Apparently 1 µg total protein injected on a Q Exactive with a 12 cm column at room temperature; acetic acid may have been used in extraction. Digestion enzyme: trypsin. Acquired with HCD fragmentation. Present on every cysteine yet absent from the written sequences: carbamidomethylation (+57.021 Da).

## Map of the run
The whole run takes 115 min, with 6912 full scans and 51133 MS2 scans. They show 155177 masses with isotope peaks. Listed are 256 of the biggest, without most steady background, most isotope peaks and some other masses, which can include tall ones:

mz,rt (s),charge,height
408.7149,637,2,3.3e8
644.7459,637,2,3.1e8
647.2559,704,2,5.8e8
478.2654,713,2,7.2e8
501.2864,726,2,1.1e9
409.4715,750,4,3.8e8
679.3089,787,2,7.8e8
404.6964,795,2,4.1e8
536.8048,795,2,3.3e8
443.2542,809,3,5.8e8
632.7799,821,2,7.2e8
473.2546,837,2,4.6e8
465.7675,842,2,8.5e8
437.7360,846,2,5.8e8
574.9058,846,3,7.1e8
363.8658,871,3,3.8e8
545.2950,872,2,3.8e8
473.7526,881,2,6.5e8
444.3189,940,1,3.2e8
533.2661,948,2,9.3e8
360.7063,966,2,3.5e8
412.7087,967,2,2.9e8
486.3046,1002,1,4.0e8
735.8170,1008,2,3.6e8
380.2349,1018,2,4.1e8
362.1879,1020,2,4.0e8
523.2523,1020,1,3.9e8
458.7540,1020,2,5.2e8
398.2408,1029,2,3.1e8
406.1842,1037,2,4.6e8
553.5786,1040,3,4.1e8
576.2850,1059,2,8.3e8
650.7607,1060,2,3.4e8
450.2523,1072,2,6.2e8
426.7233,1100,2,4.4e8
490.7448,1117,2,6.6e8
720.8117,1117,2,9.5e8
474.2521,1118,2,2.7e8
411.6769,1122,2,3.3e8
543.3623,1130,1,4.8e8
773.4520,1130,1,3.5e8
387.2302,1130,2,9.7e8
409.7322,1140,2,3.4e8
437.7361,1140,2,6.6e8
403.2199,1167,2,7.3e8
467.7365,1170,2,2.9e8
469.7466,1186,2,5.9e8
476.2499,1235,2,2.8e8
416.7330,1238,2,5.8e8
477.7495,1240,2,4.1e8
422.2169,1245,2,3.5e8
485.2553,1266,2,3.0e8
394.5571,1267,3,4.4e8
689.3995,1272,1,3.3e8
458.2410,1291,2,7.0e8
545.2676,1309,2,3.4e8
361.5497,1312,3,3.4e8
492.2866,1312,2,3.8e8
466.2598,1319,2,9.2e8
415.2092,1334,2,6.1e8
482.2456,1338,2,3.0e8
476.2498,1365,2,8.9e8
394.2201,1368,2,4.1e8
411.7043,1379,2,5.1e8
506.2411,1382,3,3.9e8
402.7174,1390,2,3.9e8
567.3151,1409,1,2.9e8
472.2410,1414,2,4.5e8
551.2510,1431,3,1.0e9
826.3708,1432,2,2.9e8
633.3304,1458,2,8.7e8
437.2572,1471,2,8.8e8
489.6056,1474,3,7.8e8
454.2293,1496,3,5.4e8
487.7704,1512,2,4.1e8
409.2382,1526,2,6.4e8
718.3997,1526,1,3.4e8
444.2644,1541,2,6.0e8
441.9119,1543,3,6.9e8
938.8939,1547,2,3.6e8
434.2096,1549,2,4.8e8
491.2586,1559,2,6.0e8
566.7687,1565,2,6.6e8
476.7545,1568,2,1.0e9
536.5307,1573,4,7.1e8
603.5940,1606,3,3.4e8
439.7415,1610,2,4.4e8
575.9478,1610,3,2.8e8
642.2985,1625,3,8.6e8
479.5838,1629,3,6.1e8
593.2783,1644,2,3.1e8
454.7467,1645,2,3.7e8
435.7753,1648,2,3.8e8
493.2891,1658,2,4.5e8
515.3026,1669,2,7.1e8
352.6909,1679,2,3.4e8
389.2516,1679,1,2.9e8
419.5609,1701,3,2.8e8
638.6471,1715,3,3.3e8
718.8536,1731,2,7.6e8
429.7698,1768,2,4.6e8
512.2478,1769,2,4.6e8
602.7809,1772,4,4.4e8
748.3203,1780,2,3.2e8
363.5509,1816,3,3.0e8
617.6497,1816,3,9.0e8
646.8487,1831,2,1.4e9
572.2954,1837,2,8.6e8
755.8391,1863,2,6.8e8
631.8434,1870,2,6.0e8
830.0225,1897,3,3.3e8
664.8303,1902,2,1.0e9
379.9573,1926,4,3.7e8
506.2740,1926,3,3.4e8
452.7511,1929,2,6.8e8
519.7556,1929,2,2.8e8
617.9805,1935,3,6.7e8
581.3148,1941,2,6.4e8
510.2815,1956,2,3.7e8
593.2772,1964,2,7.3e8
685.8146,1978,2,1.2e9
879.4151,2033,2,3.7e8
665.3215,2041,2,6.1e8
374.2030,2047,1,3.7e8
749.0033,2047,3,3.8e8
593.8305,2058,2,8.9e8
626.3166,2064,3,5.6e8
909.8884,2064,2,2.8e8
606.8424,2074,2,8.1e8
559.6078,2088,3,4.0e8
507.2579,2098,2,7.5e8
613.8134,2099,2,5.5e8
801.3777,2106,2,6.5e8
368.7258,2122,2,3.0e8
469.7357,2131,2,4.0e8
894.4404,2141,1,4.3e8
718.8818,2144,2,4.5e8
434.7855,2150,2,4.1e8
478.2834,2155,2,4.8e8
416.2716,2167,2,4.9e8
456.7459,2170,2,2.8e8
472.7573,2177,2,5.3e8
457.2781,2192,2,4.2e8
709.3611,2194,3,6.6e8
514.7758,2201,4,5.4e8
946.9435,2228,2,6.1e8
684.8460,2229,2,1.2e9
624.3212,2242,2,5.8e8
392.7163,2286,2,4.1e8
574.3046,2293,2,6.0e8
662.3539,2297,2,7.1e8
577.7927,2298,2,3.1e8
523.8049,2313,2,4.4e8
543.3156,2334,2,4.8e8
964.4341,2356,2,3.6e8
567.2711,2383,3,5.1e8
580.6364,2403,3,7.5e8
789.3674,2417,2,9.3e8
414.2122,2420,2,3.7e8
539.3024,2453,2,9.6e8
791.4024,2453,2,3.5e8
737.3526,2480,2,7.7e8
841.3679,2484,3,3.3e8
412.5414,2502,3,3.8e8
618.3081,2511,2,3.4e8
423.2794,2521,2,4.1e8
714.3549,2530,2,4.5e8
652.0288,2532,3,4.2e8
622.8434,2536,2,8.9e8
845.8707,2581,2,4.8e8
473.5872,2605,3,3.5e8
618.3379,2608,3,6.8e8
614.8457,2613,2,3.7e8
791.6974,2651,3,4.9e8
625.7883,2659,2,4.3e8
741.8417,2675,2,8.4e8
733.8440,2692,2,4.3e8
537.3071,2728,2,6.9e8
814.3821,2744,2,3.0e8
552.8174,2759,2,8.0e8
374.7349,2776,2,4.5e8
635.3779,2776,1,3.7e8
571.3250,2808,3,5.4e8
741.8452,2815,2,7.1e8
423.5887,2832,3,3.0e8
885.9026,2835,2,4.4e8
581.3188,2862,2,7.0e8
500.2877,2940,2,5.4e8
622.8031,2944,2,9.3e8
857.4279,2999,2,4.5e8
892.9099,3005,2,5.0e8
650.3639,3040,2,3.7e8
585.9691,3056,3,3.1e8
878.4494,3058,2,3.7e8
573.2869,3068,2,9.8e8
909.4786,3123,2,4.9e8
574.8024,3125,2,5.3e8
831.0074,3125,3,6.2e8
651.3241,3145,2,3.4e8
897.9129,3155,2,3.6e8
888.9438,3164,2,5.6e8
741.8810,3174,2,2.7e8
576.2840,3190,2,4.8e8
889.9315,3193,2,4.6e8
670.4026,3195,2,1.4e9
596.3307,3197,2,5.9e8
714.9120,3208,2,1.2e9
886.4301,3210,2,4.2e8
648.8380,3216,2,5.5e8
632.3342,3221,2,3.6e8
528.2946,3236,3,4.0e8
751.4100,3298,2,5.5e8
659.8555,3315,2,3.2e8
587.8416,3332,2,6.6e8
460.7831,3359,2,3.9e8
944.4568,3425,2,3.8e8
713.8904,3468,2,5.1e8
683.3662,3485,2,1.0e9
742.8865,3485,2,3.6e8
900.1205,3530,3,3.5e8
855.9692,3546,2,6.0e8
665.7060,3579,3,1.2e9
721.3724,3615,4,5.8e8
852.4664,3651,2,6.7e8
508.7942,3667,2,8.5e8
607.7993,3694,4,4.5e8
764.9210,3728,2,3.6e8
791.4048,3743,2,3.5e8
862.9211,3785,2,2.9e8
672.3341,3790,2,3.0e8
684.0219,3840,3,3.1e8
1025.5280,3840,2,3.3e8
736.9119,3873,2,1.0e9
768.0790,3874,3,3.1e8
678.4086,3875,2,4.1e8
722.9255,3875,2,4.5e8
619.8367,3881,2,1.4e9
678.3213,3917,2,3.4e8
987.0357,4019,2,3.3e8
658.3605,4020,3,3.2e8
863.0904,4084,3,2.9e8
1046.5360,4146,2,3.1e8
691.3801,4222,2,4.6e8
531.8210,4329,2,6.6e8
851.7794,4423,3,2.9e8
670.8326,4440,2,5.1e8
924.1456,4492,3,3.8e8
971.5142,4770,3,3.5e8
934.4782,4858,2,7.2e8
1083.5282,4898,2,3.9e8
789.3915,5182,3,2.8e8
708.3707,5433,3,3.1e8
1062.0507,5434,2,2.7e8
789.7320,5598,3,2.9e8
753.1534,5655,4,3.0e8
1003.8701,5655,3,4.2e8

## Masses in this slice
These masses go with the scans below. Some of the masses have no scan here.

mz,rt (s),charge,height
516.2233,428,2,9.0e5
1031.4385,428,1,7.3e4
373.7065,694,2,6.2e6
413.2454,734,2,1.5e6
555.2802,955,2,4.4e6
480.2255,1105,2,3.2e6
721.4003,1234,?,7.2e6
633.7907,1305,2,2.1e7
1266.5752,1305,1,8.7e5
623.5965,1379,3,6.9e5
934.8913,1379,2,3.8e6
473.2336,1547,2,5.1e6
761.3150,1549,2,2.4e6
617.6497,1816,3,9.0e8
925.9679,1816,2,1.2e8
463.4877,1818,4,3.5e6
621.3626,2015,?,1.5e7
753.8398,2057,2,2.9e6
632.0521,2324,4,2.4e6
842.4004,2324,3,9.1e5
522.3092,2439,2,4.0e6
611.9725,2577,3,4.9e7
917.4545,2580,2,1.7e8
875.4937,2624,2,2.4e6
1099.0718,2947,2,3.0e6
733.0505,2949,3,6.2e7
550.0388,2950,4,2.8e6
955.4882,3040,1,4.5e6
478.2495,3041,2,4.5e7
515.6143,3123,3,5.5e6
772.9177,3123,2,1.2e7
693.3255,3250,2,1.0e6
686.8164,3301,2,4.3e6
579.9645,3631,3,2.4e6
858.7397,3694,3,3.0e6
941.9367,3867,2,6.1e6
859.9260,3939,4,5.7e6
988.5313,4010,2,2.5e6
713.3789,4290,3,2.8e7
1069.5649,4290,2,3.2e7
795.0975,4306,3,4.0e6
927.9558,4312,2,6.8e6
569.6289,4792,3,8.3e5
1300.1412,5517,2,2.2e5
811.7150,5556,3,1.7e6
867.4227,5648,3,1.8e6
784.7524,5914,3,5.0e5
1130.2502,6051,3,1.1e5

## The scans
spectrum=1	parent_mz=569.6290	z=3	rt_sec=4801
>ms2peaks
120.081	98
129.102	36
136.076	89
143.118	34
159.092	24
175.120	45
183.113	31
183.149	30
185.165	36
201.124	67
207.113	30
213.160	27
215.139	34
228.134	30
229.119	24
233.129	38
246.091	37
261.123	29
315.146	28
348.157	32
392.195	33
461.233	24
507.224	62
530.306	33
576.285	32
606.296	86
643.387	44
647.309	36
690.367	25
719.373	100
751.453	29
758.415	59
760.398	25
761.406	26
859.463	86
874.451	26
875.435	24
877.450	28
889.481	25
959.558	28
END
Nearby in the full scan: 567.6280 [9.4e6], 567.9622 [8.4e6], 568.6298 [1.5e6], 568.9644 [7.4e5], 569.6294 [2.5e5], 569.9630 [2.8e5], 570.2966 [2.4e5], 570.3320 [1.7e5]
Candidate peptides:
* IDPYSLEGILVDNMK (confidence 0.90)
Assigned peaks: y3+ at 392.195; y4+ at 507.224; y5+ at 606.296; y6+ at 719.373; y8+ at 889.481; b2+ at 229.119; y1-H2O+ at 129.102; y2-NH3+ at 261.123; a2+ at 201.124; internal PYS at 348.157; immonium Y at 136.076

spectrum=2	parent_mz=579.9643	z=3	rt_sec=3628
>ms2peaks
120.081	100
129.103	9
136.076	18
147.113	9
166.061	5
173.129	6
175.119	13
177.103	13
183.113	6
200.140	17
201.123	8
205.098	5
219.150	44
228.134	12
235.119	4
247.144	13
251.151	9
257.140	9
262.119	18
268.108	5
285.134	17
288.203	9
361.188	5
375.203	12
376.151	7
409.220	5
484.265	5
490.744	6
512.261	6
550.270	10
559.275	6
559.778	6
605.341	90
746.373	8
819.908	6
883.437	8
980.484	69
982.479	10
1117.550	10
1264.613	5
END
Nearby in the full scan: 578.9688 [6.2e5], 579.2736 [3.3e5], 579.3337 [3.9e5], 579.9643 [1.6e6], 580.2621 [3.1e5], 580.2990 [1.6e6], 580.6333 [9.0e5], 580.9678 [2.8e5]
Candidate peptides:
* VFNIFHPYDPVAYR (confidence 0.99)
Assigned peaks: y1+ at 175.119; y3+ at 409.220; y5+ at 605.341; y7+ at 883.437; y8+ at 980.484; y8++ at 490.744; y9+ at 1117.550; y9++ at 559.275; y10+ at 1264.613; y12++ at 746.373; y13++ at 819.908; b2+ at 247.144; b3+ at 361.188; y9-H2O++ at 550.270; a2+ at 219.150; internal NI-CO at 200.140; internal NI at 228.134; internal HP at 235.119; internal FH-CO at 257.140; internal FN at 262.119; internal FH at 285.134; internal FNI at 375.203; internal PYD at 376.151; internal NIFH at 512.261; immonium F at 120.081; immonium Y at 136.076; y9++ 13C at 559.778

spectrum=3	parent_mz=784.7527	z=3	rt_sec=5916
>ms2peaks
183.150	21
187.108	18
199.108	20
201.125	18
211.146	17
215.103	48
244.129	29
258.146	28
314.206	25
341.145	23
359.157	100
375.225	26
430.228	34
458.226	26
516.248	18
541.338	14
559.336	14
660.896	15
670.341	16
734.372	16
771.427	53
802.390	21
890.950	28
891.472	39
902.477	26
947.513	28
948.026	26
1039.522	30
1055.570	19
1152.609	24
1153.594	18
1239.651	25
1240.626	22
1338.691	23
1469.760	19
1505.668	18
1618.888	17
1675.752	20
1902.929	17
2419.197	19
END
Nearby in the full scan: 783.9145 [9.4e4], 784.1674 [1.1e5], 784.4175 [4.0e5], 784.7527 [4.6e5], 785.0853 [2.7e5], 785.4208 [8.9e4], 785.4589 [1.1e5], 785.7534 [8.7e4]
Candidate peptides:
* SGVDVISLLEWLHMPDAIVEK as its M+1 isotope (confidence 0.99)
Assigned peaks: y3+ at 375.225; y8+ at 902.477; y9+ at 1039.522; y10+ at 1152.609; y11+ at 1338.691; y12++ at 734.372; y16++ at 947.513; b3+ at 244.129; b4+ at 359.157; b5+ at 458.226; b8+ at 771.427; y2-H2O+ at 258.146; y5-H2O+ at 541.338; b4-H2O+ at 341.145; a5+ at 430.228; internal VD-CO at 187.108; internal IS at 201.125; internal VD at 215.103; internal ISL at 314.206

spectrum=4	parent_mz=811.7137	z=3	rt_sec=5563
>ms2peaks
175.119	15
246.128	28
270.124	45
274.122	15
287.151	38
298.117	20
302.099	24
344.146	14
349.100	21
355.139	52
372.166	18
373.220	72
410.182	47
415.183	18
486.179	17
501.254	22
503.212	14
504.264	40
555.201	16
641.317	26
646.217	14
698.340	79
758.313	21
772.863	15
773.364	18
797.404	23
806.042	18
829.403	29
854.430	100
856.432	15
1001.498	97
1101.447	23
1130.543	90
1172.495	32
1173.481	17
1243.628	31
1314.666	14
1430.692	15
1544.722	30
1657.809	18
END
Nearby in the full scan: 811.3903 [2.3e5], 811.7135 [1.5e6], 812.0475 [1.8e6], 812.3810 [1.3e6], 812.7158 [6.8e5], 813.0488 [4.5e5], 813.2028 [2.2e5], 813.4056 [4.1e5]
Candidate peptides:
* QWGMCLLDDAIEFGVGHMPTR (confidence 0.99)
Assigned peaks: y1+ at 175.119; y3+ at 373.220; y4+ at 504.264; y5+ at 641.317; y6+ at 698.340; y7+ at 797.404; y8+ at 854.430; y9+ at 1001.498; y9++ at 501.254; y10+ at 1130.543; y11+ at 1243.628; y12+ at 1314.666; y14+ at 1544.722; y14++ at 772.863; y15+ at 1657.809; y15++ at 829.403; b3+ at 372.166; b4+ at 503.212; b2-NH3+ at 298.117; b3-NH3+ at 355.139; b4-NH3+ at 486.179; b5-NH3+ at 646.217; b6-H2O+ at 758.313; b9-H2O+ at 1101.447; b10-H2O+ at 1172.495; b10-NH3+ at 1173.481; a2+ at 287.151; precursor-NH3+++ at 806.042; internal CL-CO at 246.128; internal CL at 274.122; internal DDA at 302.099; internal LDD at 344.146; internal GMC at 349.100; internal LDDA at 415.183; y14++ 13C at 773.364

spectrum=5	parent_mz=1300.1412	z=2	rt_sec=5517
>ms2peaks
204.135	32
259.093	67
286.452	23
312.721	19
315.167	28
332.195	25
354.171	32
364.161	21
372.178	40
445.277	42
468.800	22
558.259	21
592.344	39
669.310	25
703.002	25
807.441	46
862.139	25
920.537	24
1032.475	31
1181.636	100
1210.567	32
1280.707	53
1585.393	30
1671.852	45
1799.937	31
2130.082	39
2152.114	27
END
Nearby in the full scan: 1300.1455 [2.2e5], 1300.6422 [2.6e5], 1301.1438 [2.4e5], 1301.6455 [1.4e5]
Candidate peptides:
* EEIVDTNGAGDAFVGGFLSQFIQGK (confidence 0.90)
Assigned peaks: y2+ at 204.135; y3+ at 332.195; y4+ at 445.277; y5+ at 592.344; y7+ at 807.441; y8+ at 920.537; y11+ at 1181.636; y12+ at 1280.707; b2+ at 259.093; b3+ at 372.178; y3-NH3+ at 315.167; b3-H2O+ at 354.171; b6-H2O+ at 669.310

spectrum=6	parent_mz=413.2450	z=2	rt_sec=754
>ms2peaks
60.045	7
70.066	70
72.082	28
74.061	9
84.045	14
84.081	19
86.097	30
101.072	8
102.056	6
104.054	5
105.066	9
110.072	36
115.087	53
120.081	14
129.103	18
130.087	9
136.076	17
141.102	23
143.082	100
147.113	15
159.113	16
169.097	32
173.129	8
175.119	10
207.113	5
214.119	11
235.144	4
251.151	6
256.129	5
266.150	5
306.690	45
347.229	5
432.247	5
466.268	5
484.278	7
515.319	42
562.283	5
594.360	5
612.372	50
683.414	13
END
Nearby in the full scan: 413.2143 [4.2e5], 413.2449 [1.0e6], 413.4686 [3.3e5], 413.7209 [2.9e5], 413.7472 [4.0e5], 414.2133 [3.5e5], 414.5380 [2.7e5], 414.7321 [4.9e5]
Candidate peptides:
* AAAPPASLK (confidence 0.99)
Assigned peaks: y1+ at 147.113; y3+ at 347.229; y5+ at 515.319; y6+ at 612.372; y6++ at 306.690; y7+ at 683.414; b2+ at 143.082; b3+ at 214.119; y1-H2O+ at 129.103; y1-NH3+ at 130.087; y6-H2O+ at 594.360; a2+ at 115.087; internal AP-CO at 141.102; internal AP at 169.097; internal PAS at 256.129; internal APP at 266.150; internal PPASL at 466.268; immonium S at 60.045; immonium P at 70.066; immonium K-NH3 at 84.081; immonium L/I at 86.097

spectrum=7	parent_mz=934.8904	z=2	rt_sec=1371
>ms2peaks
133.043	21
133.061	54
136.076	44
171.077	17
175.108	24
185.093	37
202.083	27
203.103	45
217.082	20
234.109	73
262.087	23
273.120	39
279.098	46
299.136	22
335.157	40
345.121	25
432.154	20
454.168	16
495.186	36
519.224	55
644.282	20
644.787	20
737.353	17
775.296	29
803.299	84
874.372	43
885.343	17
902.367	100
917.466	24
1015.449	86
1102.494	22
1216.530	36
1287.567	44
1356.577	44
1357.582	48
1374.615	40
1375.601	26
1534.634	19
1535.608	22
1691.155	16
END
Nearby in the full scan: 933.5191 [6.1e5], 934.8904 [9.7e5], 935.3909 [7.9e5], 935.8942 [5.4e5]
Candidate peptides:
* YDASNDHVISNASCTTN (confidence 0.99)
Assigned peaks: y1+ at 133.061; y2+ at 234.109; y3+ at 335.157; y4+ at 495.186; b2+ at 279.098; b7+ at 803.299; b8+ at 902.367; b9+ at 1015.449; b10+ at 1102.494; b11+ at 1216.530; b12+ at 1287.567; b12++ at 644.282; b13+ at 1374.615; b14+ at 1534.634; y2-NH3+ at 217.082; b8-NH3+ at 885.343; b13-H2O+ at 1356.577; b13-NH3+ at 1357.582; a8+ at 874.372; internal TT-CO at 175.108; internal TT-H2O at 185.093; internal SN at 202.083; internal TT at 203.103; internal CT at 262.087; internal ASN at 273.120; internal SNDH at 454.168; immonium C(cam) at 133.043; immonium Y at 136.076; b12++ 13C at 644.787

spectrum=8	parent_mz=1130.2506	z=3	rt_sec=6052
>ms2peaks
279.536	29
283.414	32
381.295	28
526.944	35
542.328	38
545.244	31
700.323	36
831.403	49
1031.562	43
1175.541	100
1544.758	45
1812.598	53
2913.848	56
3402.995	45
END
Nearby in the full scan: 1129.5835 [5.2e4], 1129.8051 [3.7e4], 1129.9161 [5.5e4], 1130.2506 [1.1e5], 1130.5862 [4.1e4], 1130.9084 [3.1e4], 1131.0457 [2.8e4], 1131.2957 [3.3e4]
Candidate peptides:
* TVLQMSAATALANWSLALLQQSEQCEQLGPK as its M+2 isotope (confidence 0.55)
Assigned peaks: y5+ at 542.328; y7+ at 831.403; y10+ at 1175.541; y13+ at 1544.758

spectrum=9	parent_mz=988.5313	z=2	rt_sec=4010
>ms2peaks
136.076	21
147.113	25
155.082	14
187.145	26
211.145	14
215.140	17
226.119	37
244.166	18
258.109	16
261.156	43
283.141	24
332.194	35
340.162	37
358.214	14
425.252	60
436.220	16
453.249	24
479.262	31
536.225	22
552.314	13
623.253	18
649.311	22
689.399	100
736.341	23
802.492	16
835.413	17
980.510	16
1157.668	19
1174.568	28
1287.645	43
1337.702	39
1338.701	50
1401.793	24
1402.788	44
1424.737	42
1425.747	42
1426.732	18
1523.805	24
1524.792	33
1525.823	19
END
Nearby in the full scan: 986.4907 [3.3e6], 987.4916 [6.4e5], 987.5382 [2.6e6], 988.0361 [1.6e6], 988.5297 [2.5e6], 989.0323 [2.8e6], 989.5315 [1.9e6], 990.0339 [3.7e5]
Candidate peptides:
* GPQGIVSPWHDIPLFANK (confidence 0.90)
Assigned peaks: y1+ at 147.113; y2+ at 261.156; y3+ at 332.194; y4+ at 479.262; y6+ at 689.399; y11+ at 1337.702; y12+ at 1424.737; y13+ at 1523.805; b2+ at 155.082; b3+ at 283.141; b4+ at 340.162; b5+ at 453.249; b6+ at 552.314; b11+ at 1174.568; b12+ at 1287.645; b5-NH3+ at 436.220; a5+ at 425.252; internal IP at 211.145; internal PQ at 226.119; internal PLF at 358.214; internal PWHD at 536.225; internal PWHDI at 649.311; y11+ 13C at 1338.701; y12+ 13C at 1425.747

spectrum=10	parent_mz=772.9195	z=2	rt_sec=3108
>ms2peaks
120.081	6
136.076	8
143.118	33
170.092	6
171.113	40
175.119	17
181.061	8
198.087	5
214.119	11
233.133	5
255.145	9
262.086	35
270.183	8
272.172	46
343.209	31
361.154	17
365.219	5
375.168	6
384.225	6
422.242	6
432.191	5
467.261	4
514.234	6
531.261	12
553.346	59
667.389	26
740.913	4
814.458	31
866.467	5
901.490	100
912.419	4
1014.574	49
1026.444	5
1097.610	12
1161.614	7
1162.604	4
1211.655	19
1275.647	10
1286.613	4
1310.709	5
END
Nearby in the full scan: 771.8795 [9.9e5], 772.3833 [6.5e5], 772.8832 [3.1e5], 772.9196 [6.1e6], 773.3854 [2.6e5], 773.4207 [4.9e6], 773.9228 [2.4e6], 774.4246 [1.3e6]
Candidate peptides:
* AVVNM[+15.9949]ISFNPIAPR (confidence 0.99)
Assigned peaks: y1+ at 175.119; y2+ at 272.172; y3+ at 343.209; y5+ at 553.346; y6+ at 667.389; y7+ at 814.458; y8+ at 901.490; y9+ at 1014.574; y10+ at 1161.614; y11+ at 1275.647; b2+ at 171.113; b3+ at 270.183; b4+ at 384.225; b5+ at 531.261; y2-NH3+ at 255.145; y10-CH4SO+ at 1097.610; y11-CH4SO+ at 1211.655; b5-CH4SO+ at 467.261; b5-NH3+ at 514.234; a2+ at 143.118; precursor-CH4SO++ at 740.913; internal VN at 214.119; internal NM[+15.9949] at 262.086; internal VNM[+15.9949] at 361.154; internal NM[+15.9949]I at 375.168; immonium F at 120.081

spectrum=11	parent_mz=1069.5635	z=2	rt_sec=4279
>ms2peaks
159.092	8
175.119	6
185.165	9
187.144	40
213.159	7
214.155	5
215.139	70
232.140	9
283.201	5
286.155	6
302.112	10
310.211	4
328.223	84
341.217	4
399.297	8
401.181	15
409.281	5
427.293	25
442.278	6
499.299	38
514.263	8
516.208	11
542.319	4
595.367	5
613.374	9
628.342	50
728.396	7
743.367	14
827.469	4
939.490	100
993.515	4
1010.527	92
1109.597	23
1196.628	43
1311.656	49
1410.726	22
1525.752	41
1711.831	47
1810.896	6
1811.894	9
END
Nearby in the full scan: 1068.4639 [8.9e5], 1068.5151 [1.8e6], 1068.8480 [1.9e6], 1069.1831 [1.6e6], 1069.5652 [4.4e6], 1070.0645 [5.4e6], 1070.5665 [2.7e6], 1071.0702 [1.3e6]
Candidate peptides:
* TILVWDVDSVAPVDEGPIGR (confidence 0.99)
Assigned peaks: y1+ at 175.119; y2+ at 232.140; y4+ at 442.278; y5+ at 499.299; y6+ at 628.342; y7+ at 743.367; y9+ at 939.490; y10+ at 1010.527; y11+ at 1109.597; y12+ at 1196.628; y13+ at 1311.656; y14+ at 1410.726; y15+ at 1525.752; y16+ at 1711.831; y17+ at 1810.896; b2+ at 215.139; b3+ at 328.223; b4+ at 427.293; b5+ at 613.374; b6+ at 728.396; b7+ at 827.469; b3-H2O+ at 310.211; b4-H2O+ at 409.281; b5-H2O+ at 595.367; a2+ at 187.144; a4+ at 399.297; internal LV-CO at 185.165; internal LV at 213.159; internal VW at 286.155; internal WD at 302.112; internal VWD at 401.181; internal LVWD at 514.263; internal WDVD at 516.208; immonium W at 159.092; y17+ 13C at 1811.894

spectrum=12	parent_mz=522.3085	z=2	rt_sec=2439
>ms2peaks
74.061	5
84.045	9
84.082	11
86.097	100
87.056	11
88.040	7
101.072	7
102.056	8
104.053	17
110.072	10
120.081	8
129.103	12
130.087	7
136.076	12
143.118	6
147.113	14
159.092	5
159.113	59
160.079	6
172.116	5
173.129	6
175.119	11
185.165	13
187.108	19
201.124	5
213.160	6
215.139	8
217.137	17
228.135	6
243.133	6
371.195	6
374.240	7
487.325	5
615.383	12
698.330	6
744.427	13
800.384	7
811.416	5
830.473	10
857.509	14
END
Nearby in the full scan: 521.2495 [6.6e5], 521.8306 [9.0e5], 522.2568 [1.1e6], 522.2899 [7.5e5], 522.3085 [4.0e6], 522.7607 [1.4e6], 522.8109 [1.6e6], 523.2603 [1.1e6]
Candidate peptides:
* SVIEQLNLK (confidence 0.99)
Assigned peaks: y1+ at 147.113; y3+ at 374.240; y4+ at 487.325; y5+ at 615.383; y6+ at 744.427; y7+ at 857.509; b2+ at 187.108; y1-H2O+ at 129.103; y1-NH3+ at 130.087; a2+ at 159.113; internal VI-CO at 185.165; internal VI at 213.160; internal IE-CO at 215.139; internal LN at 228.135; internal IE at 243.133; internal IEQ at 371.195; immonium E-H2O at 84.045; immonium K-NH3 at 84.082; immonium L/I at 86.097; immonium N at 87.056; immonium Q at 101.072; immonium E at 102.056

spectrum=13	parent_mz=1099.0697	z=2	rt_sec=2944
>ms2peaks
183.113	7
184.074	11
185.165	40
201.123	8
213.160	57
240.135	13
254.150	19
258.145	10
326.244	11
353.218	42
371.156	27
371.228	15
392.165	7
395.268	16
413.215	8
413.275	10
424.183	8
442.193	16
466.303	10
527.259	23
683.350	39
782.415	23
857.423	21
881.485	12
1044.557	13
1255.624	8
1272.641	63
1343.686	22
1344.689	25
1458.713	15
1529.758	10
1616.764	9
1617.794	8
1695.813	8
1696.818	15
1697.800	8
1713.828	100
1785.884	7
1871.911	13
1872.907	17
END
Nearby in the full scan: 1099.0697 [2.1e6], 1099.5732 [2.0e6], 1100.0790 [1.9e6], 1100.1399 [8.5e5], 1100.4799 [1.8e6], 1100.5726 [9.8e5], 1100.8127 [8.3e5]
Candidate peptides:
* VIISAPSADAPMYVVGVNHEK (confidence 0.98)
Assigned peaks: y3+ at 413.215; y4+ at 527.259; y6+ at 683.350; y7+ at 782.415; y8+ at 881.485; y9+ at 1044.557; y11+ at 1272.641; y12+ at 1343.686; y13+ at 1458.713; y14+ at 1529.758; y15+ at 1616.764; y16+ at 1713.828; y16++ at 857.423; y18+ at 1871.911; b2+ at 213.160; b3+ at 326.244; b4+ at 413.275; y2-H2O+ at 258.145; y11-NH3+ at 1255.624; y16-H2O+ at 1695.813; y16-NH3+ at 1696.818; b4-H2O+ at 395.268; b5-H2O+ at 466.303; a2+ at 185.165; internal IS-H2O at 183.113; internal IS at 201.123; internal PSAD at 371.156; internal PMY at 392.165; internal PSADA at 442.193; y12+ 13C at 1344.689; y18+ 13C at 1872.907

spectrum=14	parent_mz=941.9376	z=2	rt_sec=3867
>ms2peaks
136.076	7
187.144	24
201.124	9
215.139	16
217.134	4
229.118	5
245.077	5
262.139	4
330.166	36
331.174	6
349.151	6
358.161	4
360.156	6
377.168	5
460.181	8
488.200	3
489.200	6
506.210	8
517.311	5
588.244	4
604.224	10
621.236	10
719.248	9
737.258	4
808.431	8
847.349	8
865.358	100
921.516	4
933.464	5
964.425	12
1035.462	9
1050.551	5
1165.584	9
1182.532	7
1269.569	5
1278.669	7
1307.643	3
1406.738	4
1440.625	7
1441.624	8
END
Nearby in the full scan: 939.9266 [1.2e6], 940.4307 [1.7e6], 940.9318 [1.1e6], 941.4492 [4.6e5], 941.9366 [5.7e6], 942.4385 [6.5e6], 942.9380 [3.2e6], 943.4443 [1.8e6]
Candidate peptides:
* TLDIGNSFAVPFDEDDK (confidence 0.99)
Assigned peaks: y2+ at 262.139; y3+ at 377.168; y4+ at 506.210; y5+ at 621.236; y7+ at 865.358; y8+ at 964.425; y9+ at 1035.462; y10+ at 1182.532; y11+ at 1269.569; y13+ at 1440.625; b2+ at 215.139; b3+ at 330.166; y4-H2O+ at 488.200; y7-H2O+ at 847.349; a2+ at 187.144; internal LD-CO at 201.124; internal LD at 229.118; internal DE at 245.077; internal NSF at 349.151; internal PFD at 360.156; internal PFDE at 489.200; internal PFDED at 604.224; internal PFDEDD at 719.248; y13+ 13C at 1441.624

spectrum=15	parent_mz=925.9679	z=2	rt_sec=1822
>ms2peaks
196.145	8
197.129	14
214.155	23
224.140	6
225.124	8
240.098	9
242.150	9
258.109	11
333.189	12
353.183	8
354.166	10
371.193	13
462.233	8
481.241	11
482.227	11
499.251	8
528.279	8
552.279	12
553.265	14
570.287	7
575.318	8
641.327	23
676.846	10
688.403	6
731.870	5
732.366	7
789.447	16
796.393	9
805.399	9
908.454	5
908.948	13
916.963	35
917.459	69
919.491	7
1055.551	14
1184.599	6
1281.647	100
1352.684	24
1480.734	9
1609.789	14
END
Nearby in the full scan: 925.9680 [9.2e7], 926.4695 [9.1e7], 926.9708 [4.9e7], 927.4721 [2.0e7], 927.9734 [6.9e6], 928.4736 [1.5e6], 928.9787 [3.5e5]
Candidate peptides:
* QIEQAPEHETLLEASR (confidence 0.99)
Assigned peaks: y3+ at 333.189; y4+ at 462.233; y5+ at 575.318; y6+ at 688.403; y7+ at 789.447; y9+ at 1055.551; y9++ at 528.279; y10+ at 1184.599; y11+ at 1281.647; y11++ at 641.327; y12+ at 1352.684; y12++ at 676.846; y13+ at 1480.734; y14+ at 1609.789; y14++ at 805.399; b2+ at 242.150; b3+ at 371.193; b4+ at 499.251; b5+ at 570.287; b7+ at 796.393; y13-H2O++ at 731.870; y13-NH3++ at 732.366; b2-H2O+ at 224.140; b2-NH3+ at 225.124; b3-H2O+ at 353.183; b3-NH3+ at 354.166; b4-H2O+ at 481.241; b4-NH3+ at 482.227; b5-H2O+ at 552.279; b5-NH3+ at 553.265; a2+ at 214.155; precursor-H2O++ at 916.963; precursor-NH3++ at 917.459; internal EQ-H2O at 240.098; internal EQ at 258.109

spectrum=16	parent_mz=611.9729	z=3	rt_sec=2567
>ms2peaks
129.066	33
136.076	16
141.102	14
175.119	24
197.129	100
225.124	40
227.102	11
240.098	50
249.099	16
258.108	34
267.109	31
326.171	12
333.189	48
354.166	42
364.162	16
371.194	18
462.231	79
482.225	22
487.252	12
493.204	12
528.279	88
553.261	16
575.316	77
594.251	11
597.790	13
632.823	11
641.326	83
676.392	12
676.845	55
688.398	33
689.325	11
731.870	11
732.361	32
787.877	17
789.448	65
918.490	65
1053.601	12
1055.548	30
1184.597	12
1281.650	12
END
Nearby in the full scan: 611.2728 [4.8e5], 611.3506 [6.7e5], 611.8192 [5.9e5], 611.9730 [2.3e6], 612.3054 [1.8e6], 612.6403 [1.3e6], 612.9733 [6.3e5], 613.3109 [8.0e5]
Relative to scan 15, the neutral mass is about 17.02 Da lighter. Recurring here: that scan's y6+, y7+, y9+, y9++, y10+, y11+, y11++ and y12++. Shifted by that mass: scan 15's b2+ to 225.124, b3+ to 354.166, b4+ to 482.225, b5+ to 553.261.
Candidate peptides:
* [-17.0265]-QIEQAPEHETLLEASR (confidence 0.99)
Assigned peaks: y1+ at 175.119; y3+ at 333.189; y4+ at 462.231; y5+ at 575.316; y6+ at 688.398; y7+ at 789.448; y8+ at 918.490; y9+ at 1055.548; y9++ at 528.279; y10+ at 1184.597; y11+ at 1281.650; y11++ at 641.326; y12++ at 676.845; b2+ at 225.124; b3+ at 354.166; b4+ at 482.225; b5+ at 553.261; y13-H2O++ at 731.870; y13-NH3++ at 732.361; a2+ at 197.129; a3+ at 326.171; internal PE at 227.102; internal EQ-H2O at 240.098; internal EH-H2O at 249.099; internal EQ at 258.108; internal EH at 267.109; internal PEH at 364.162; internal IEQ at 371.194; internal PEHE at 493.204; internal PEHET at 594.251

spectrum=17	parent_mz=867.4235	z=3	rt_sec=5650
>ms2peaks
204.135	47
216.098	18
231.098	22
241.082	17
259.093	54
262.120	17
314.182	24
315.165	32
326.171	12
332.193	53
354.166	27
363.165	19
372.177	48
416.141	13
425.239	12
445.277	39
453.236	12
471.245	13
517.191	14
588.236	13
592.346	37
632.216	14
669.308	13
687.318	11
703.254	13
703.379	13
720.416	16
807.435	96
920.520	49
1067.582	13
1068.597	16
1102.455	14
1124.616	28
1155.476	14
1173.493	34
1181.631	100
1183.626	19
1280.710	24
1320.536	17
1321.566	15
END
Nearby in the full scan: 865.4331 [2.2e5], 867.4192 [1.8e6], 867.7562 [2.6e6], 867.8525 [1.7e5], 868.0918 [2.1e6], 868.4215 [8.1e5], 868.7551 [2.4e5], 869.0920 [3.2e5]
Relative to scan 5, the neutral mass is about 0.98 Da heavier. Shared peaks include that scan's y2+, y3+, y4+, y5+, y7+, y8+, y11+ and y12+.
Candidate peptides:
* EEIVDTN[+0.9840]GAGDAFVGGFLSQFIQGK (confidence 0.90)
Assigned peaks: y2+ at 204.135; y3+ at 332.193; y4+ at 445.277; y5+ at 592.346; y7+ at 807.435; y8+ at 920.520; y9+ at 1067.582; y10+ at 1124.616; y11+ at 1181.631; y12+ at 1280.710; b2+ at 259.093; b3+ at 372.177; b4+ at 471.245; b6+ at 687.318; b11+ at 1102.455; b12+ at 1173.493; y3-H2O+ at 314.182; y3-NH3+ at 315.165; y6-NH3+ at 703.379; b2-H2O+ at 241.082; b3-H2O+ at 354.166; b4-H2O+ at 453.236; b6-H2O+ at 669.308; b12-H2O+ at 1155.476; a2+ at 231.098; internal SQ at 216.098; internal GGF at 262.120; internal SQF at 363.165

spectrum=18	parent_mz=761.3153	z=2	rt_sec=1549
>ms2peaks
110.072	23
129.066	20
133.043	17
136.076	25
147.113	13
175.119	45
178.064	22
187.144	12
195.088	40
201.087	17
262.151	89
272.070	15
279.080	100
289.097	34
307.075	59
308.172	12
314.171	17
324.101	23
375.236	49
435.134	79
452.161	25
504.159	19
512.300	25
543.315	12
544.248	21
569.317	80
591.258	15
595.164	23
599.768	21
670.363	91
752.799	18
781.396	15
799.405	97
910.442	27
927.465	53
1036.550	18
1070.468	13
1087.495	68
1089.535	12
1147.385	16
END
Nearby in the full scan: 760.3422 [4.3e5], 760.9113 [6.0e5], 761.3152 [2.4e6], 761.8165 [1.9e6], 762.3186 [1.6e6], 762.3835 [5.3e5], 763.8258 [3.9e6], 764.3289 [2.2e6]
Candidate peptides:
* CYQ[-17.0265]CQETGHISR (confidence 0.75)
Assigned peaks: y1+ at 175.119; y2+ at 262.151; y3+ at 375.236; y5+ at 569.317; y6+ at 670.363; y7+ at 799.405; y8+ at 927.465; y9+ at 1087.495; y9++ at 544.248; y10++ at 599.768; b2+ at 324.101; b3+ at 435.134; b4+ at 595.164; b9+ at 1147.385; y7-H2O+ at 781.396; y8-NH3+ at 910.442; y9-NH3+ at 1070.468; y10-NH3++ at 591.258; a1+ at 133.043; precursor-NH3++ at 752.799; internal GH at 195.088; internal Q[-17.0265]C at 272.070; internal CQ at 289.097; internal GHI at 308.172; immonium H at 110.072; immonium Y at 136.076

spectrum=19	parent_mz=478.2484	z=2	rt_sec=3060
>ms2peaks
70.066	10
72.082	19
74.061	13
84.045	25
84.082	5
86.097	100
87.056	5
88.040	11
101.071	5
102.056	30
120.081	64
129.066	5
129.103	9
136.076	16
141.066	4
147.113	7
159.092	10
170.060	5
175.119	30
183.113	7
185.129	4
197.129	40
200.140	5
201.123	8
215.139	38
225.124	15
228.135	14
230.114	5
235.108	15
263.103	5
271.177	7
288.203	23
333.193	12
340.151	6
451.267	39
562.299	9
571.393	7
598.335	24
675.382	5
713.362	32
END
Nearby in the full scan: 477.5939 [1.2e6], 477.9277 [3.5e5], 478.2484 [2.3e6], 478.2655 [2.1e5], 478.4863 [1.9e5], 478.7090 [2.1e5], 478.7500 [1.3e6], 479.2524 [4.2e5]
Candidate peptides:
* ELDFYLR (confidence 0.99)
Assigned peaks: y1+ at 175.119; y2+ at 288.203; y3+ at 451.267; y4+ at 598.335; y5+ at 713.362; y2-NH3+ at 271.177; b2-H2O+ at 225.124; b3-H2O+ at 340.151; a1+ at 102.056; a2+ at 215.139; internal DF-CO at 235.108; internal DF at 263.103; immonium E-H2O at 84.045; immonium L/I at 86.097; immonium D at 88.040; immonium F at 120.081; immonium Y at 136.076

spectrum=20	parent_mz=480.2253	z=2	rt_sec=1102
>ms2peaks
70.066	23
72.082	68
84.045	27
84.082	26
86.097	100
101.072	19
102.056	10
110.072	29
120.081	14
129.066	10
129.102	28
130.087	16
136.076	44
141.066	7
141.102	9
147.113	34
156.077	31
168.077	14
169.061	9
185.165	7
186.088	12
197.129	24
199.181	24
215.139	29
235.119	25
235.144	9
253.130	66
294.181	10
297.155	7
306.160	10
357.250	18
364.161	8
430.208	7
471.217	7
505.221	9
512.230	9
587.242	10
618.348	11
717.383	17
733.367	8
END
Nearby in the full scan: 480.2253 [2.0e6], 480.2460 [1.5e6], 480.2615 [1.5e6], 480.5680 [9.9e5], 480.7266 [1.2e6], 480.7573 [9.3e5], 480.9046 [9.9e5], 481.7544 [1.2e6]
Candidate peptides:
* QGYVMQPH (confidence 0.98)
Assigned peaks: y1+ at 156.077; y2+ at 253.130; y4+ at 512.230; b2+ at 186.088; y2-H2O+ at 235.119; y3-NH3+ at 364.161; b2-H2O+ at 168.077; b2-NH3+ at 169.061; b4-H2O+ at 430.208; a1+ at 101.072; precursor-H2O++ at 471.217; immonium P at 70.066; immonium V at 72.082; immonium Q-NH3 at 84.045; immonium H at 110.072; immonium Y at 136.076

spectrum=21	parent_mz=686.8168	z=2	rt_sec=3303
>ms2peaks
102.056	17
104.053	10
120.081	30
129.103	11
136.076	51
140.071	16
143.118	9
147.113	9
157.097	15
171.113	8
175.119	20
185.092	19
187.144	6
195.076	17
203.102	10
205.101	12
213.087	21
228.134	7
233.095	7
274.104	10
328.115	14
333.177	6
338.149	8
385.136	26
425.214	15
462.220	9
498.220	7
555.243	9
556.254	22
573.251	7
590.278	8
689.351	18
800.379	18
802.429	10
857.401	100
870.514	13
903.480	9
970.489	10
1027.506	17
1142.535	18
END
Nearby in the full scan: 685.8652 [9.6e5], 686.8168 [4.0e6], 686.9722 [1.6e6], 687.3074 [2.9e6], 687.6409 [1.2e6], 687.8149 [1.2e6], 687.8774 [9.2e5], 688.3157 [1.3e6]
Candidate peptides:
* ETDGLGLMMSYR (confidence 0.99)
Assigned peaks: y1+ at 175.119; y3+ at 425.214; y4+ at 556.254; y6+ at 800.379; y7+ at 857.401; y8+ at 970.489; y9+ at 1027.506; y10+ at 1142.535; b6+ at 573.251; b2-H2O+ at 213.087; b3-H2O+ at 328.115; b4-H2O+ at 385.136; b5-H2O+ at 498.220; b6-H2O+ at 555.243; a1+ at 102.056; a2+ at 203.102; internal GL-CO at 143.118; internal GL at 171.113; internal GLG at 228.134; internal TDG at 274.104; immonium M at 104.053; immonium Y at 136.076
Probable second peptide in the scan: TMEGDCEVAYTIVQEGEK/3 at m/z 686.97, with y1+ at 147.113; b2+ at 233.095; y3+ at 333.177; y4+ at 462.220; y5+ at 590.278; y6+ at 689.351; y7+ at 802.429; y8+ at 903.480

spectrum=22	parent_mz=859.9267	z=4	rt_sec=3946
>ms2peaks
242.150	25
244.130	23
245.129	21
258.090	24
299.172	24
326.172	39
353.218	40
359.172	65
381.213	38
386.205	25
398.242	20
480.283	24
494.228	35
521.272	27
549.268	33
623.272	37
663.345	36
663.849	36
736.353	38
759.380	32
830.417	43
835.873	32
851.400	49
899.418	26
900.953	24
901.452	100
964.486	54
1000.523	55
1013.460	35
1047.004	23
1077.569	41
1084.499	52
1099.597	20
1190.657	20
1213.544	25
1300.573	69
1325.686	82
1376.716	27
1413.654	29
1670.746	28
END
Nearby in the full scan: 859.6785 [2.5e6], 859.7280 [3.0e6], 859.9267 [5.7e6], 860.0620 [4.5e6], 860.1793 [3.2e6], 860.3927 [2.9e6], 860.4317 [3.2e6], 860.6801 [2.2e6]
Candidate peptides:
* QLGVVAIDVAGSAHGADEQYEPEVVAAFQEAHK as its M+1 isotope (confidence 0.80)
* QLGVVAIDVAGSAHGADEQ[+0.9840]YEPEVVAAFQEAHK (confidence 0.05)
Assigned peaks for the leading candidate: y6+ at 759.380; y7+ at 830.417; y8+ at 901.452; y9+ at 1000.523; y10+ at 1099.597; y12+ at 1325.686; y12++ at 663.345; b2+ at 242.150; b3+ at 299.172; b4+ at 398.242; b4-NH3+ at 381.213; b5-NH3+ at 480.283; b19-H2O++ at 900.953; b21-H2O++ at 1047.004; internal PEV at 326.172; y12++ 13C at 663.849

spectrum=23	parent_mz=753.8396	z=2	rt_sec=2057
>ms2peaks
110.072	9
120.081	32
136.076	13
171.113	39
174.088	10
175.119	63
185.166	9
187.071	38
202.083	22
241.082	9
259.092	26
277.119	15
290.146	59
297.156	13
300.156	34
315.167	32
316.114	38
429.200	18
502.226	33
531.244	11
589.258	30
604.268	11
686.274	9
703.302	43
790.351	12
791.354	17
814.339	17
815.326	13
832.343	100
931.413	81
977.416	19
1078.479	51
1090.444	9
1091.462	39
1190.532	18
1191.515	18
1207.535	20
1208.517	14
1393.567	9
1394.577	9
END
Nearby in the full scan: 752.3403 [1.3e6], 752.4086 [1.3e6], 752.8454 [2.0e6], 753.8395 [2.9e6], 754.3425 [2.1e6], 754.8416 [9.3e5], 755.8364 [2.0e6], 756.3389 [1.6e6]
Candidate peptides:
* LGEEFVENSPDDR (confidence 0.99)
Assigned peaks: y1+ at 175.119; y2+ at 290.146; y4+ at 502.226; y5+ at 589.258; y6+ at 703.302; y7+ at 832.343; y8+ at 931.413; y9+ at 1078.479; y10++ at 604.268; b2+ at 171.113; b3+ at 300.156; b4+ at 429.200; y6-NH3+ at 686.274; y7-H2O+ at 814.339; internal NS-CO at 174.088; internal GE at 187.071; internal NS at 202.083; internal EE-H2O at 241.082; internal EE at 259.092; internal EF at 277.119; internal GEE at 316.114; immonium F at 120.081

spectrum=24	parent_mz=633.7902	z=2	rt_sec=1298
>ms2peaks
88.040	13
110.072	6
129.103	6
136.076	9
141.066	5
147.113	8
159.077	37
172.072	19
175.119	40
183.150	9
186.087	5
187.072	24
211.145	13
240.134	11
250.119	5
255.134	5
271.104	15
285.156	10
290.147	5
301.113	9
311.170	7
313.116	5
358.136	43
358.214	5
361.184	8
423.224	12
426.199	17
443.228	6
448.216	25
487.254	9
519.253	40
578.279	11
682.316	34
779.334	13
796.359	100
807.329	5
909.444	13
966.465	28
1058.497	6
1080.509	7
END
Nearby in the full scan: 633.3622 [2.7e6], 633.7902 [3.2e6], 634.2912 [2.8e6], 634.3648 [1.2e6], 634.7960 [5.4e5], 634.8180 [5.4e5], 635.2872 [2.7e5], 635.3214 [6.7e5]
Candidate peptides:
* DANGINYASADR (confidence 0.99)
Assigned peaks: y1+ at 175.119; y2+ at 290.147; y3+ at 361.184; y4+ at 448.216; y5+ at 519.253; y6+ at 682.316; y7+ at 796.359; y8+ at 909.444; y9+ at 966.465; y10+ at 1080.509; b2+ at 187.072; b3+ at 301.113; b4+ at 358.136; y7-NH3+ at 779.334; a1+ at 88.040; a2+ at 159.077; internal NG at 172.072; internal AN at 186.087; internal NGI at 285.156; immonium Y at 136.076

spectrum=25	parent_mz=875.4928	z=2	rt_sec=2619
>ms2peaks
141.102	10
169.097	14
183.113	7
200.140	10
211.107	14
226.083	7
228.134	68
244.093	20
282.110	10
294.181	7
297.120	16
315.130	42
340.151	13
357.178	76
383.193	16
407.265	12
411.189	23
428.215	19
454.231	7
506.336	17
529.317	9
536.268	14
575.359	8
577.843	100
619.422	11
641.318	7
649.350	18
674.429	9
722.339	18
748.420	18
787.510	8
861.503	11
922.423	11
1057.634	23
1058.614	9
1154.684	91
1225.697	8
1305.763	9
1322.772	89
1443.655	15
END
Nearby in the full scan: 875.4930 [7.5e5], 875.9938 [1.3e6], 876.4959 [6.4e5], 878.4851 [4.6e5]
Candidate peptides:
* INEAPAPPVIVINSSTK (confidence 0.99)
Assigned peaks: y5+ at 536.268; y6+ at 649.350; y7+ at 748.420; y8+ at 861.503; y10+ at 1057.634; y10++ at 529.317; y11+ at 1154.684; y11++ at 577.843; y13+ at 1322.772; b2+ at 228.134; b3+ at 357.178; b4+ at 428.215; b2-NH3+ at 211.107; b3-NH3+ at 340.151; b4-NH3+ at 411.189; a2+ at 200.140; internal AP-CO at 141.102; internal AP at 169.097; internal NE-H2O at 226.083; internal NE at 244.093; internal PPV at 294.181; internal NEA-H2O at 297.120; internal NEA at 315.130; internal PPVI at 407.265; internal PPVIV at 506.336; internal PAPPVI at 575.359; internal PPVIVI at 619.422

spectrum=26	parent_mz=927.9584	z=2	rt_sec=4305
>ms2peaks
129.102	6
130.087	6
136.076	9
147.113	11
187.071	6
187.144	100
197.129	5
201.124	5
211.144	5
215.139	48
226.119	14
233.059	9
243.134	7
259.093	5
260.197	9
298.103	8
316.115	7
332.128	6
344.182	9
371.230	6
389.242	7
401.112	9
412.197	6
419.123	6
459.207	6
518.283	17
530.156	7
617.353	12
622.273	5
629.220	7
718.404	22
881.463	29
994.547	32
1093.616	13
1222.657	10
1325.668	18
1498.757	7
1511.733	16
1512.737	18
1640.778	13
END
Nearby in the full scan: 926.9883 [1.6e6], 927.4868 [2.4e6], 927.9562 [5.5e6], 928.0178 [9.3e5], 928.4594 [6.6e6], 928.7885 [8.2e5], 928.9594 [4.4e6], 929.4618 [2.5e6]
Candidate peptides: no reliable match

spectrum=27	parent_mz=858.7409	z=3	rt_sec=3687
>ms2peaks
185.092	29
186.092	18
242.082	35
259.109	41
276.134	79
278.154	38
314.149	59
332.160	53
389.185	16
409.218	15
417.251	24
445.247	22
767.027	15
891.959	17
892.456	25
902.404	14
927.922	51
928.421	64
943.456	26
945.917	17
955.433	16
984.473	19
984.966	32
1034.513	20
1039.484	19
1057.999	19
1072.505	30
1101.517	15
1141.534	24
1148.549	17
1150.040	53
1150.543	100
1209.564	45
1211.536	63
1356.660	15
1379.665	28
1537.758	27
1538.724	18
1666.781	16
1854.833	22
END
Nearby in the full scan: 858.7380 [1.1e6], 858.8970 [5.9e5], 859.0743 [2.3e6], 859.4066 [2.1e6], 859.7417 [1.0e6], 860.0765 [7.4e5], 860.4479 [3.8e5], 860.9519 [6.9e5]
Candidate peptides:
* FQPSFLGMESAGIHETSYNSIMK (confidence 0.99)
Assigned peaks: y2+ at 278.154; y8+ at 943.456; y9+ at 1072.505; y10+ at 1209.564; y12+ at 1379.665; y15+ at 1666.781; y17+ at 1854.833; y17++ at 927.922; y18++ at 984.473; y19++ at 1057.999; y20++ at 1101.517; y21++ at 1150.040; y21+++ at 767.027; b2+ at 276.134; y21-NH3++ at 1141.534; b2-NH3+ at 259.109; internal PS at 185.092; internal PSF-H2O at 314.149; internal PSF at 332.160; internal PSFL at 445.247; y17++ 13C at 928.421; y18++ 13C at 984.966; y21++ 13C at 1150.543

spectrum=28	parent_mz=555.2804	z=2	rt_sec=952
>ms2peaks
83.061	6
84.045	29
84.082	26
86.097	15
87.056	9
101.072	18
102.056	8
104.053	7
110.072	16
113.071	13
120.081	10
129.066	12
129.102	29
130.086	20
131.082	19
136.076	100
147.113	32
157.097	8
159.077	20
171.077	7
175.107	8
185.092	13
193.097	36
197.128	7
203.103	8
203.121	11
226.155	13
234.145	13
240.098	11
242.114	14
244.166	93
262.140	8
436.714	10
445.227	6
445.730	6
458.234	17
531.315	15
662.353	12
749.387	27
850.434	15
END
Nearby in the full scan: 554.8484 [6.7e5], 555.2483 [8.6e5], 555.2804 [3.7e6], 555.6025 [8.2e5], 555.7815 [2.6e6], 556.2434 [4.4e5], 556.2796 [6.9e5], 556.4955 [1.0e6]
Candidate peptides:
* ASTTSMTSVPK (confidence 0.99)
Assigned peaks: y1+ at 147.113; y2+ at 244.166; y5+ at 531.315; y6+ at 662.353; y7+ at 749.387; y8+ at 850.434; b2+ at 159.077; y1-H2O+ at 129.102; y1-NH3+ at 130.086; y2-H2O+ at 226.155; b3-H2O+ at 242.114; a2+ at 131.082; immonium K-NH3 at 84.082; immonium M at 104.053

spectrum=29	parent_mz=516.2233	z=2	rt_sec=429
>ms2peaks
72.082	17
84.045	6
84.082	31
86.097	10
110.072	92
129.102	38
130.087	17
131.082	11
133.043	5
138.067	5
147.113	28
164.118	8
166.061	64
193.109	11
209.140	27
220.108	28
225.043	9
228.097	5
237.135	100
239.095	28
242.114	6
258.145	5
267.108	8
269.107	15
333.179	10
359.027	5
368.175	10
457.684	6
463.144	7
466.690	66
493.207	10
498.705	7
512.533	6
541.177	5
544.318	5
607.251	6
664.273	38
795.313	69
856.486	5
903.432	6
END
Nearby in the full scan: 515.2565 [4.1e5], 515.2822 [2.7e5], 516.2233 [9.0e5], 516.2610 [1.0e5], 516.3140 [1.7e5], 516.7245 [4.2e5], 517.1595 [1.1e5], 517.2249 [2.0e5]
Candidate peptides:
* VHMGNCGEK (confidence 0.99)
Assigned peaks: y1+ at 147.113; y3+ at 333.179; y4+ at 493.207; y5+ at 607.251; y6+ at 664.273; y7+ at 795.313; y8++ at 466.690; b2+ at 237.135; b3+ at 368.175; y1-H2O+ at 129.102; y1-NH3+ at 130.087; y2-H2O+ at 258.145; y8-H2O++ at 457.684; a2+ at 209.140; internal HM at 269.107; internal MGNC at 463.144; immonium V at 72.082; immonium E-H2O at 84.045; immonium K-NH3 at 84.082; immonium H at 110.072; immonium C(cam) at 133.043

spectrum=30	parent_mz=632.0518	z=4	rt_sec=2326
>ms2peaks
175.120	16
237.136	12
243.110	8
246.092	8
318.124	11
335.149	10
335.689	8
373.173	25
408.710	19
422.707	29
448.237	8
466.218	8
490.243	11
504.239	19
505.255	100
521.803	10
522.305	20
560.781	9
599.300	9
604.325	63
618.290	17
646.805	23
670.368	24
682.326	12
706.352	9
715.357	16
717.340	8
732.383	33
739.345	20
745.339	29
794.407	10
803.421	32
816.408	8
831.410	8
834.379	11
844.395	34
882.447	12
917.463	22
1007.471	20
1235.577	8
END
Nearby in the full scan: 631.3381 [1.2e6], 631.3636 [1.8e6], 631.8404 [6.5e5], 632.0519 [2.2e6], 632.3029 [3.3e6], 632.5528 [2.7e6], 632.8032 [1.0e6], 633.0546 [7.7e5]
Candidate peptides:
* VHEHGGQVYLDGANMNAQVGLCR (confidence 0.99)
Assigned peaks: y1+ at 175.120; y2+ at 335.149; y3+ at 448.237; y4+ at 505.255; y5+ at 604.325; y6+ at 732.383; y7+ at 803.421; y8+ at 917.463; b2+ at 237.136; b7+ at 745.339; b7++ at 373.173; b8++ at 422.707; b9+ at 1007.471; b9++ at 504.239; b10++ at 560.781; b11+ at 1235.577; b11++ at 618.290; b12++ at 646.805; b13++ at 682.326; b14++ at 739.345; y2-NH3+ at 318.124; y6-NH3+ at 715.357; a7+ at 717.340; internal GGQ at 243.110; internal NM at 246.092

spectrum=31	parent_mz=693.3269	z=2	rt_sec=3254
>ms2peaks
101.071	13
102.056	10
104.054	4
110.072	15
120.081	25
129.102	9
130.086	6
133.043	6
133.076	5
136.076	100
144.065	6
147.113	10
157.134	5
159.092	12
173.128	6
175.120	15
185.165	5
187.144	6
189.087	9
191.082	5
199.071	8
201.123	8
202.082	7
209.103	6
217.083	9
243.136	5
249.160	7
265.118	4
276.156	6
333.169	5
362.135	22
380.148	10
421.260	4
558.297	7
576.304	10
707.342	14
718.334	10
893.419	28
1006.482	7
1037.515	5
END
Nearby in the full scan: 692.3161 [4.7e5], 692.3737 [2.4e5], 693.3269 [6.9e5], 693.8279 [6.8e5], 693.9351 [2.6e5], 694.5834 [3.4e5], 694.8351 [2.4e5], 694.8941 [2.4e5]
Candidate peptides:
* DTYLWMSNVEK (confidence 0.99)
Assigned peaks: y1+ at 147.113; y2+ at 276.156; y5+ at 576.304; y6+ at 707.342; y7+ at 893.419; b2+ at 217.083; b3+ at 380.148; y1-H2O+ at 129.102; y1-NH3+ at 130.086; y5-H2O+ at 558.297; b2-H2O+ at 199.071; b3-H2O+ at 362.135; a2+ at 189.087; internal SN at 202.082; internal TY at 265.118; immonium E at 102.056; immonium M at 104.054; immonium Y at 136.076; immonium W at 159.092

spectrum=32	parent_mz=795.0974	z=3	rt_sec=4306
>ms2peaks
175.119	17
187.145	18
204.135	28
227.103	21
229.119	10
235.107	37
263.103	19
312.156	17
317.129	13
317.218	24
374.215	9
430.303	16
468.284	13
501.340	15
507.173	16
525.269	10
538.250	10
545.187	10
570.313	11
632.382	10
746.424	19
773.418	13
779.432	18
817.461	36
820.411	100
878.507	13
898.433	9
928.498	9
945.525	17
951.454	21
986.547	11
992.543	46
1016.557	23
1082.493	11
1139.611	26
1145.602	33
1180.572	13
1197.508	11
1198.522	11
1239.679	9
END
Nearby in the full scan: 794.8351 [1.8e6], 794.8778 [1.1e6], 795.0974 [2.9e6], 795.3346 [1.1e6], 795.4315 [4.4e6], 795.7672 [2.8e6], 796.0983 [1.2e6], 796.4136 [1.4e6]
Candidate peptides:
* KLPEPVDVNFVEAQANMALLGK (confidence 0.99)
Assigned peaks: y2+ at 204.135; y3+ at 317.218; y4+ at 430.303; y5+ at 501.340; y6+ at 632.382; y7+ at 746.424; y8+ at 817.461; y9+ at 945.525; y10+ at 1016.557; y11+ at 1145.602; b4+ at 468.284; b7+ at 779.432; b8+ at 878.507; b9+ at 992.543; b10+ at 1139.611; b10++ at 570.313; y9-NH3+ at 928.498; internal PE at 227.103; internal VE at 229.119; internal PVD at 312.156; internal ANM at 317.129; internal PVDVN at 525.269; internal PEPVD at 538.250
Probable second peptide in the scan: DFEDMMPYWAQR/2 at m/z 794.83, with y1+ at 175.119; b2+ at 263.103; y3+ at 374.215; b4+ at 507.173; y6+ at 820.411; y7+ at 951.454; y8+ at 1082.493

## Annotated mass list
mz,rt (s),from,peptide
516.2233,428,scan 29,VHMGNCGEK
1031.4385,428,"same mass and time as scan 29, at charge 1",VHMGNCGEK
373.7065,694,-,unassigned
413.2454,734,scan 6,AAAPPASLK
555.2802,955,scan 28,ASTTSMTSVPK
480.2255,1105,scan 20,QGYVMQPH
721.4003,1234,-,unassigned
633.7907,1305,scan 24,DANGINYASADR
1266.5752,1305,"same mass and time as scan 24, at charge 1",DANGINYASADR
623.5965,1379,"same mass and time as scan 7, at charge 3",YDASNDHVISNASCTTN
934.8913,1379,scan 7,YDASNDHVISNASCTTN
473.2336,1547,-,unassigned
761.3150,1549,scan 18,CYQ[-17.0265]CQETGHISR (uncertain)
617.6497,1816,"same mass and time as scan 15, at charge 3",QIEQAPEHETLLEASR
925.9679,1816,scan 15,QIEQAPEHETLLEASR
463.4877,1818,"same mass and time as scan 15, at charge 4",QIEQAPEHETLLEASR
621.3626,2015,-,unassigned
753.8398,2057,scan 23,LGEEFVENSPDDR
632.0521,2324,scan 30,VHEHGGQVYLDGANMNAQVGLCR
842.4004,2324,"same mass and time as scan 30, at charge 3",VHEHGGQVYLDGANMNAQVGLCR
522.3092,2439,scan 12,SVIEQLNLK
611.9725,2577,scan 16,[-17.0265]-QIEQAPEHETLLEASR
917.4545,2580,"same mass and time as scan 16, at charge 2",[-17.0265]-QIEQAPEHETLLEASR
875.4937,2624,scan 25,INEAPAPPVIVINSSTK
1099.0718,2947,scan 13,VIISAPSADAPMYVVGVNHEK
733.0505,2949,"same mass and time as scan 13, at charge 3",VIISAPSADAPMYVVGVNHEK
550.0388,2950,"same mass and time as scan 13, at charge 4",VIISAPSADAPMYVVGVNHEK
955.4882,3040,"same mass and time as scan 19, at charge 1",ELDFYLR
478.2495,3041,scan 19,ELDFYLR
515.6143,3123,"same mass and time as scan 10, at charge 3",AVVNM[+15.9949]ISFNPIAPR
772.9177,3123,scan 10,AVVNM[+15.9949]ISFNPIAPR
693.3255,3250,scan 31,DTYLWMSNVEK
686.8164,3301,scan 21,ETDGLGLMMSYR
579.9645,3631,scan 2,VFNIFHPYDPVAYR
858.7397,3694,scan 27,FQPSFLGMESAGIHETSYNSIMK
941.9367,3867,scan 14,TLDIGNSFAVPFDEDDK
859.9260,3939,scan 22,QLGVVAIDVAGSAHGADEQYEPEVVAAFQEAHK as its M+1 isotope (modification uncertain)
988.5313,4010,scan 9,GPQGIVSPWHDIPLFANK
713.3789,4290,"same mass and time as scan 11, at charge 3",TILVWDVDSVAPVDEGPIGR
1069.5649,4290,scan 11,TILVWDVDSVAPVDEGPIGR
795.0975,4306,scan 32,KLPEPVDVNFVEAQANMALLGK
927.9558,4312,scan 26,unassigned
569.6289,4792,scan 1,IDPYSLEGILVDNMK
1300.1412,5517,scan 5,EEIVDTNGAGDAFVGGFLSQFIQGK
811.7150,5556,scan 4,QWGMCLLDDAIEFGVGHMPTR
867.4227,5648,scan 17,EEIVDTN[+0.9840]GAGDAFVGGFLSQFIQGK
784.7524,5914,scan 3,SGVDVISLLEWLHMPDAIVEK as its M+1 isotope
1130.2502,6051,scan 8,TVLQMSAATALANWSLALLQQSEQCEQLGPK as its M+2 isotope (uncertain)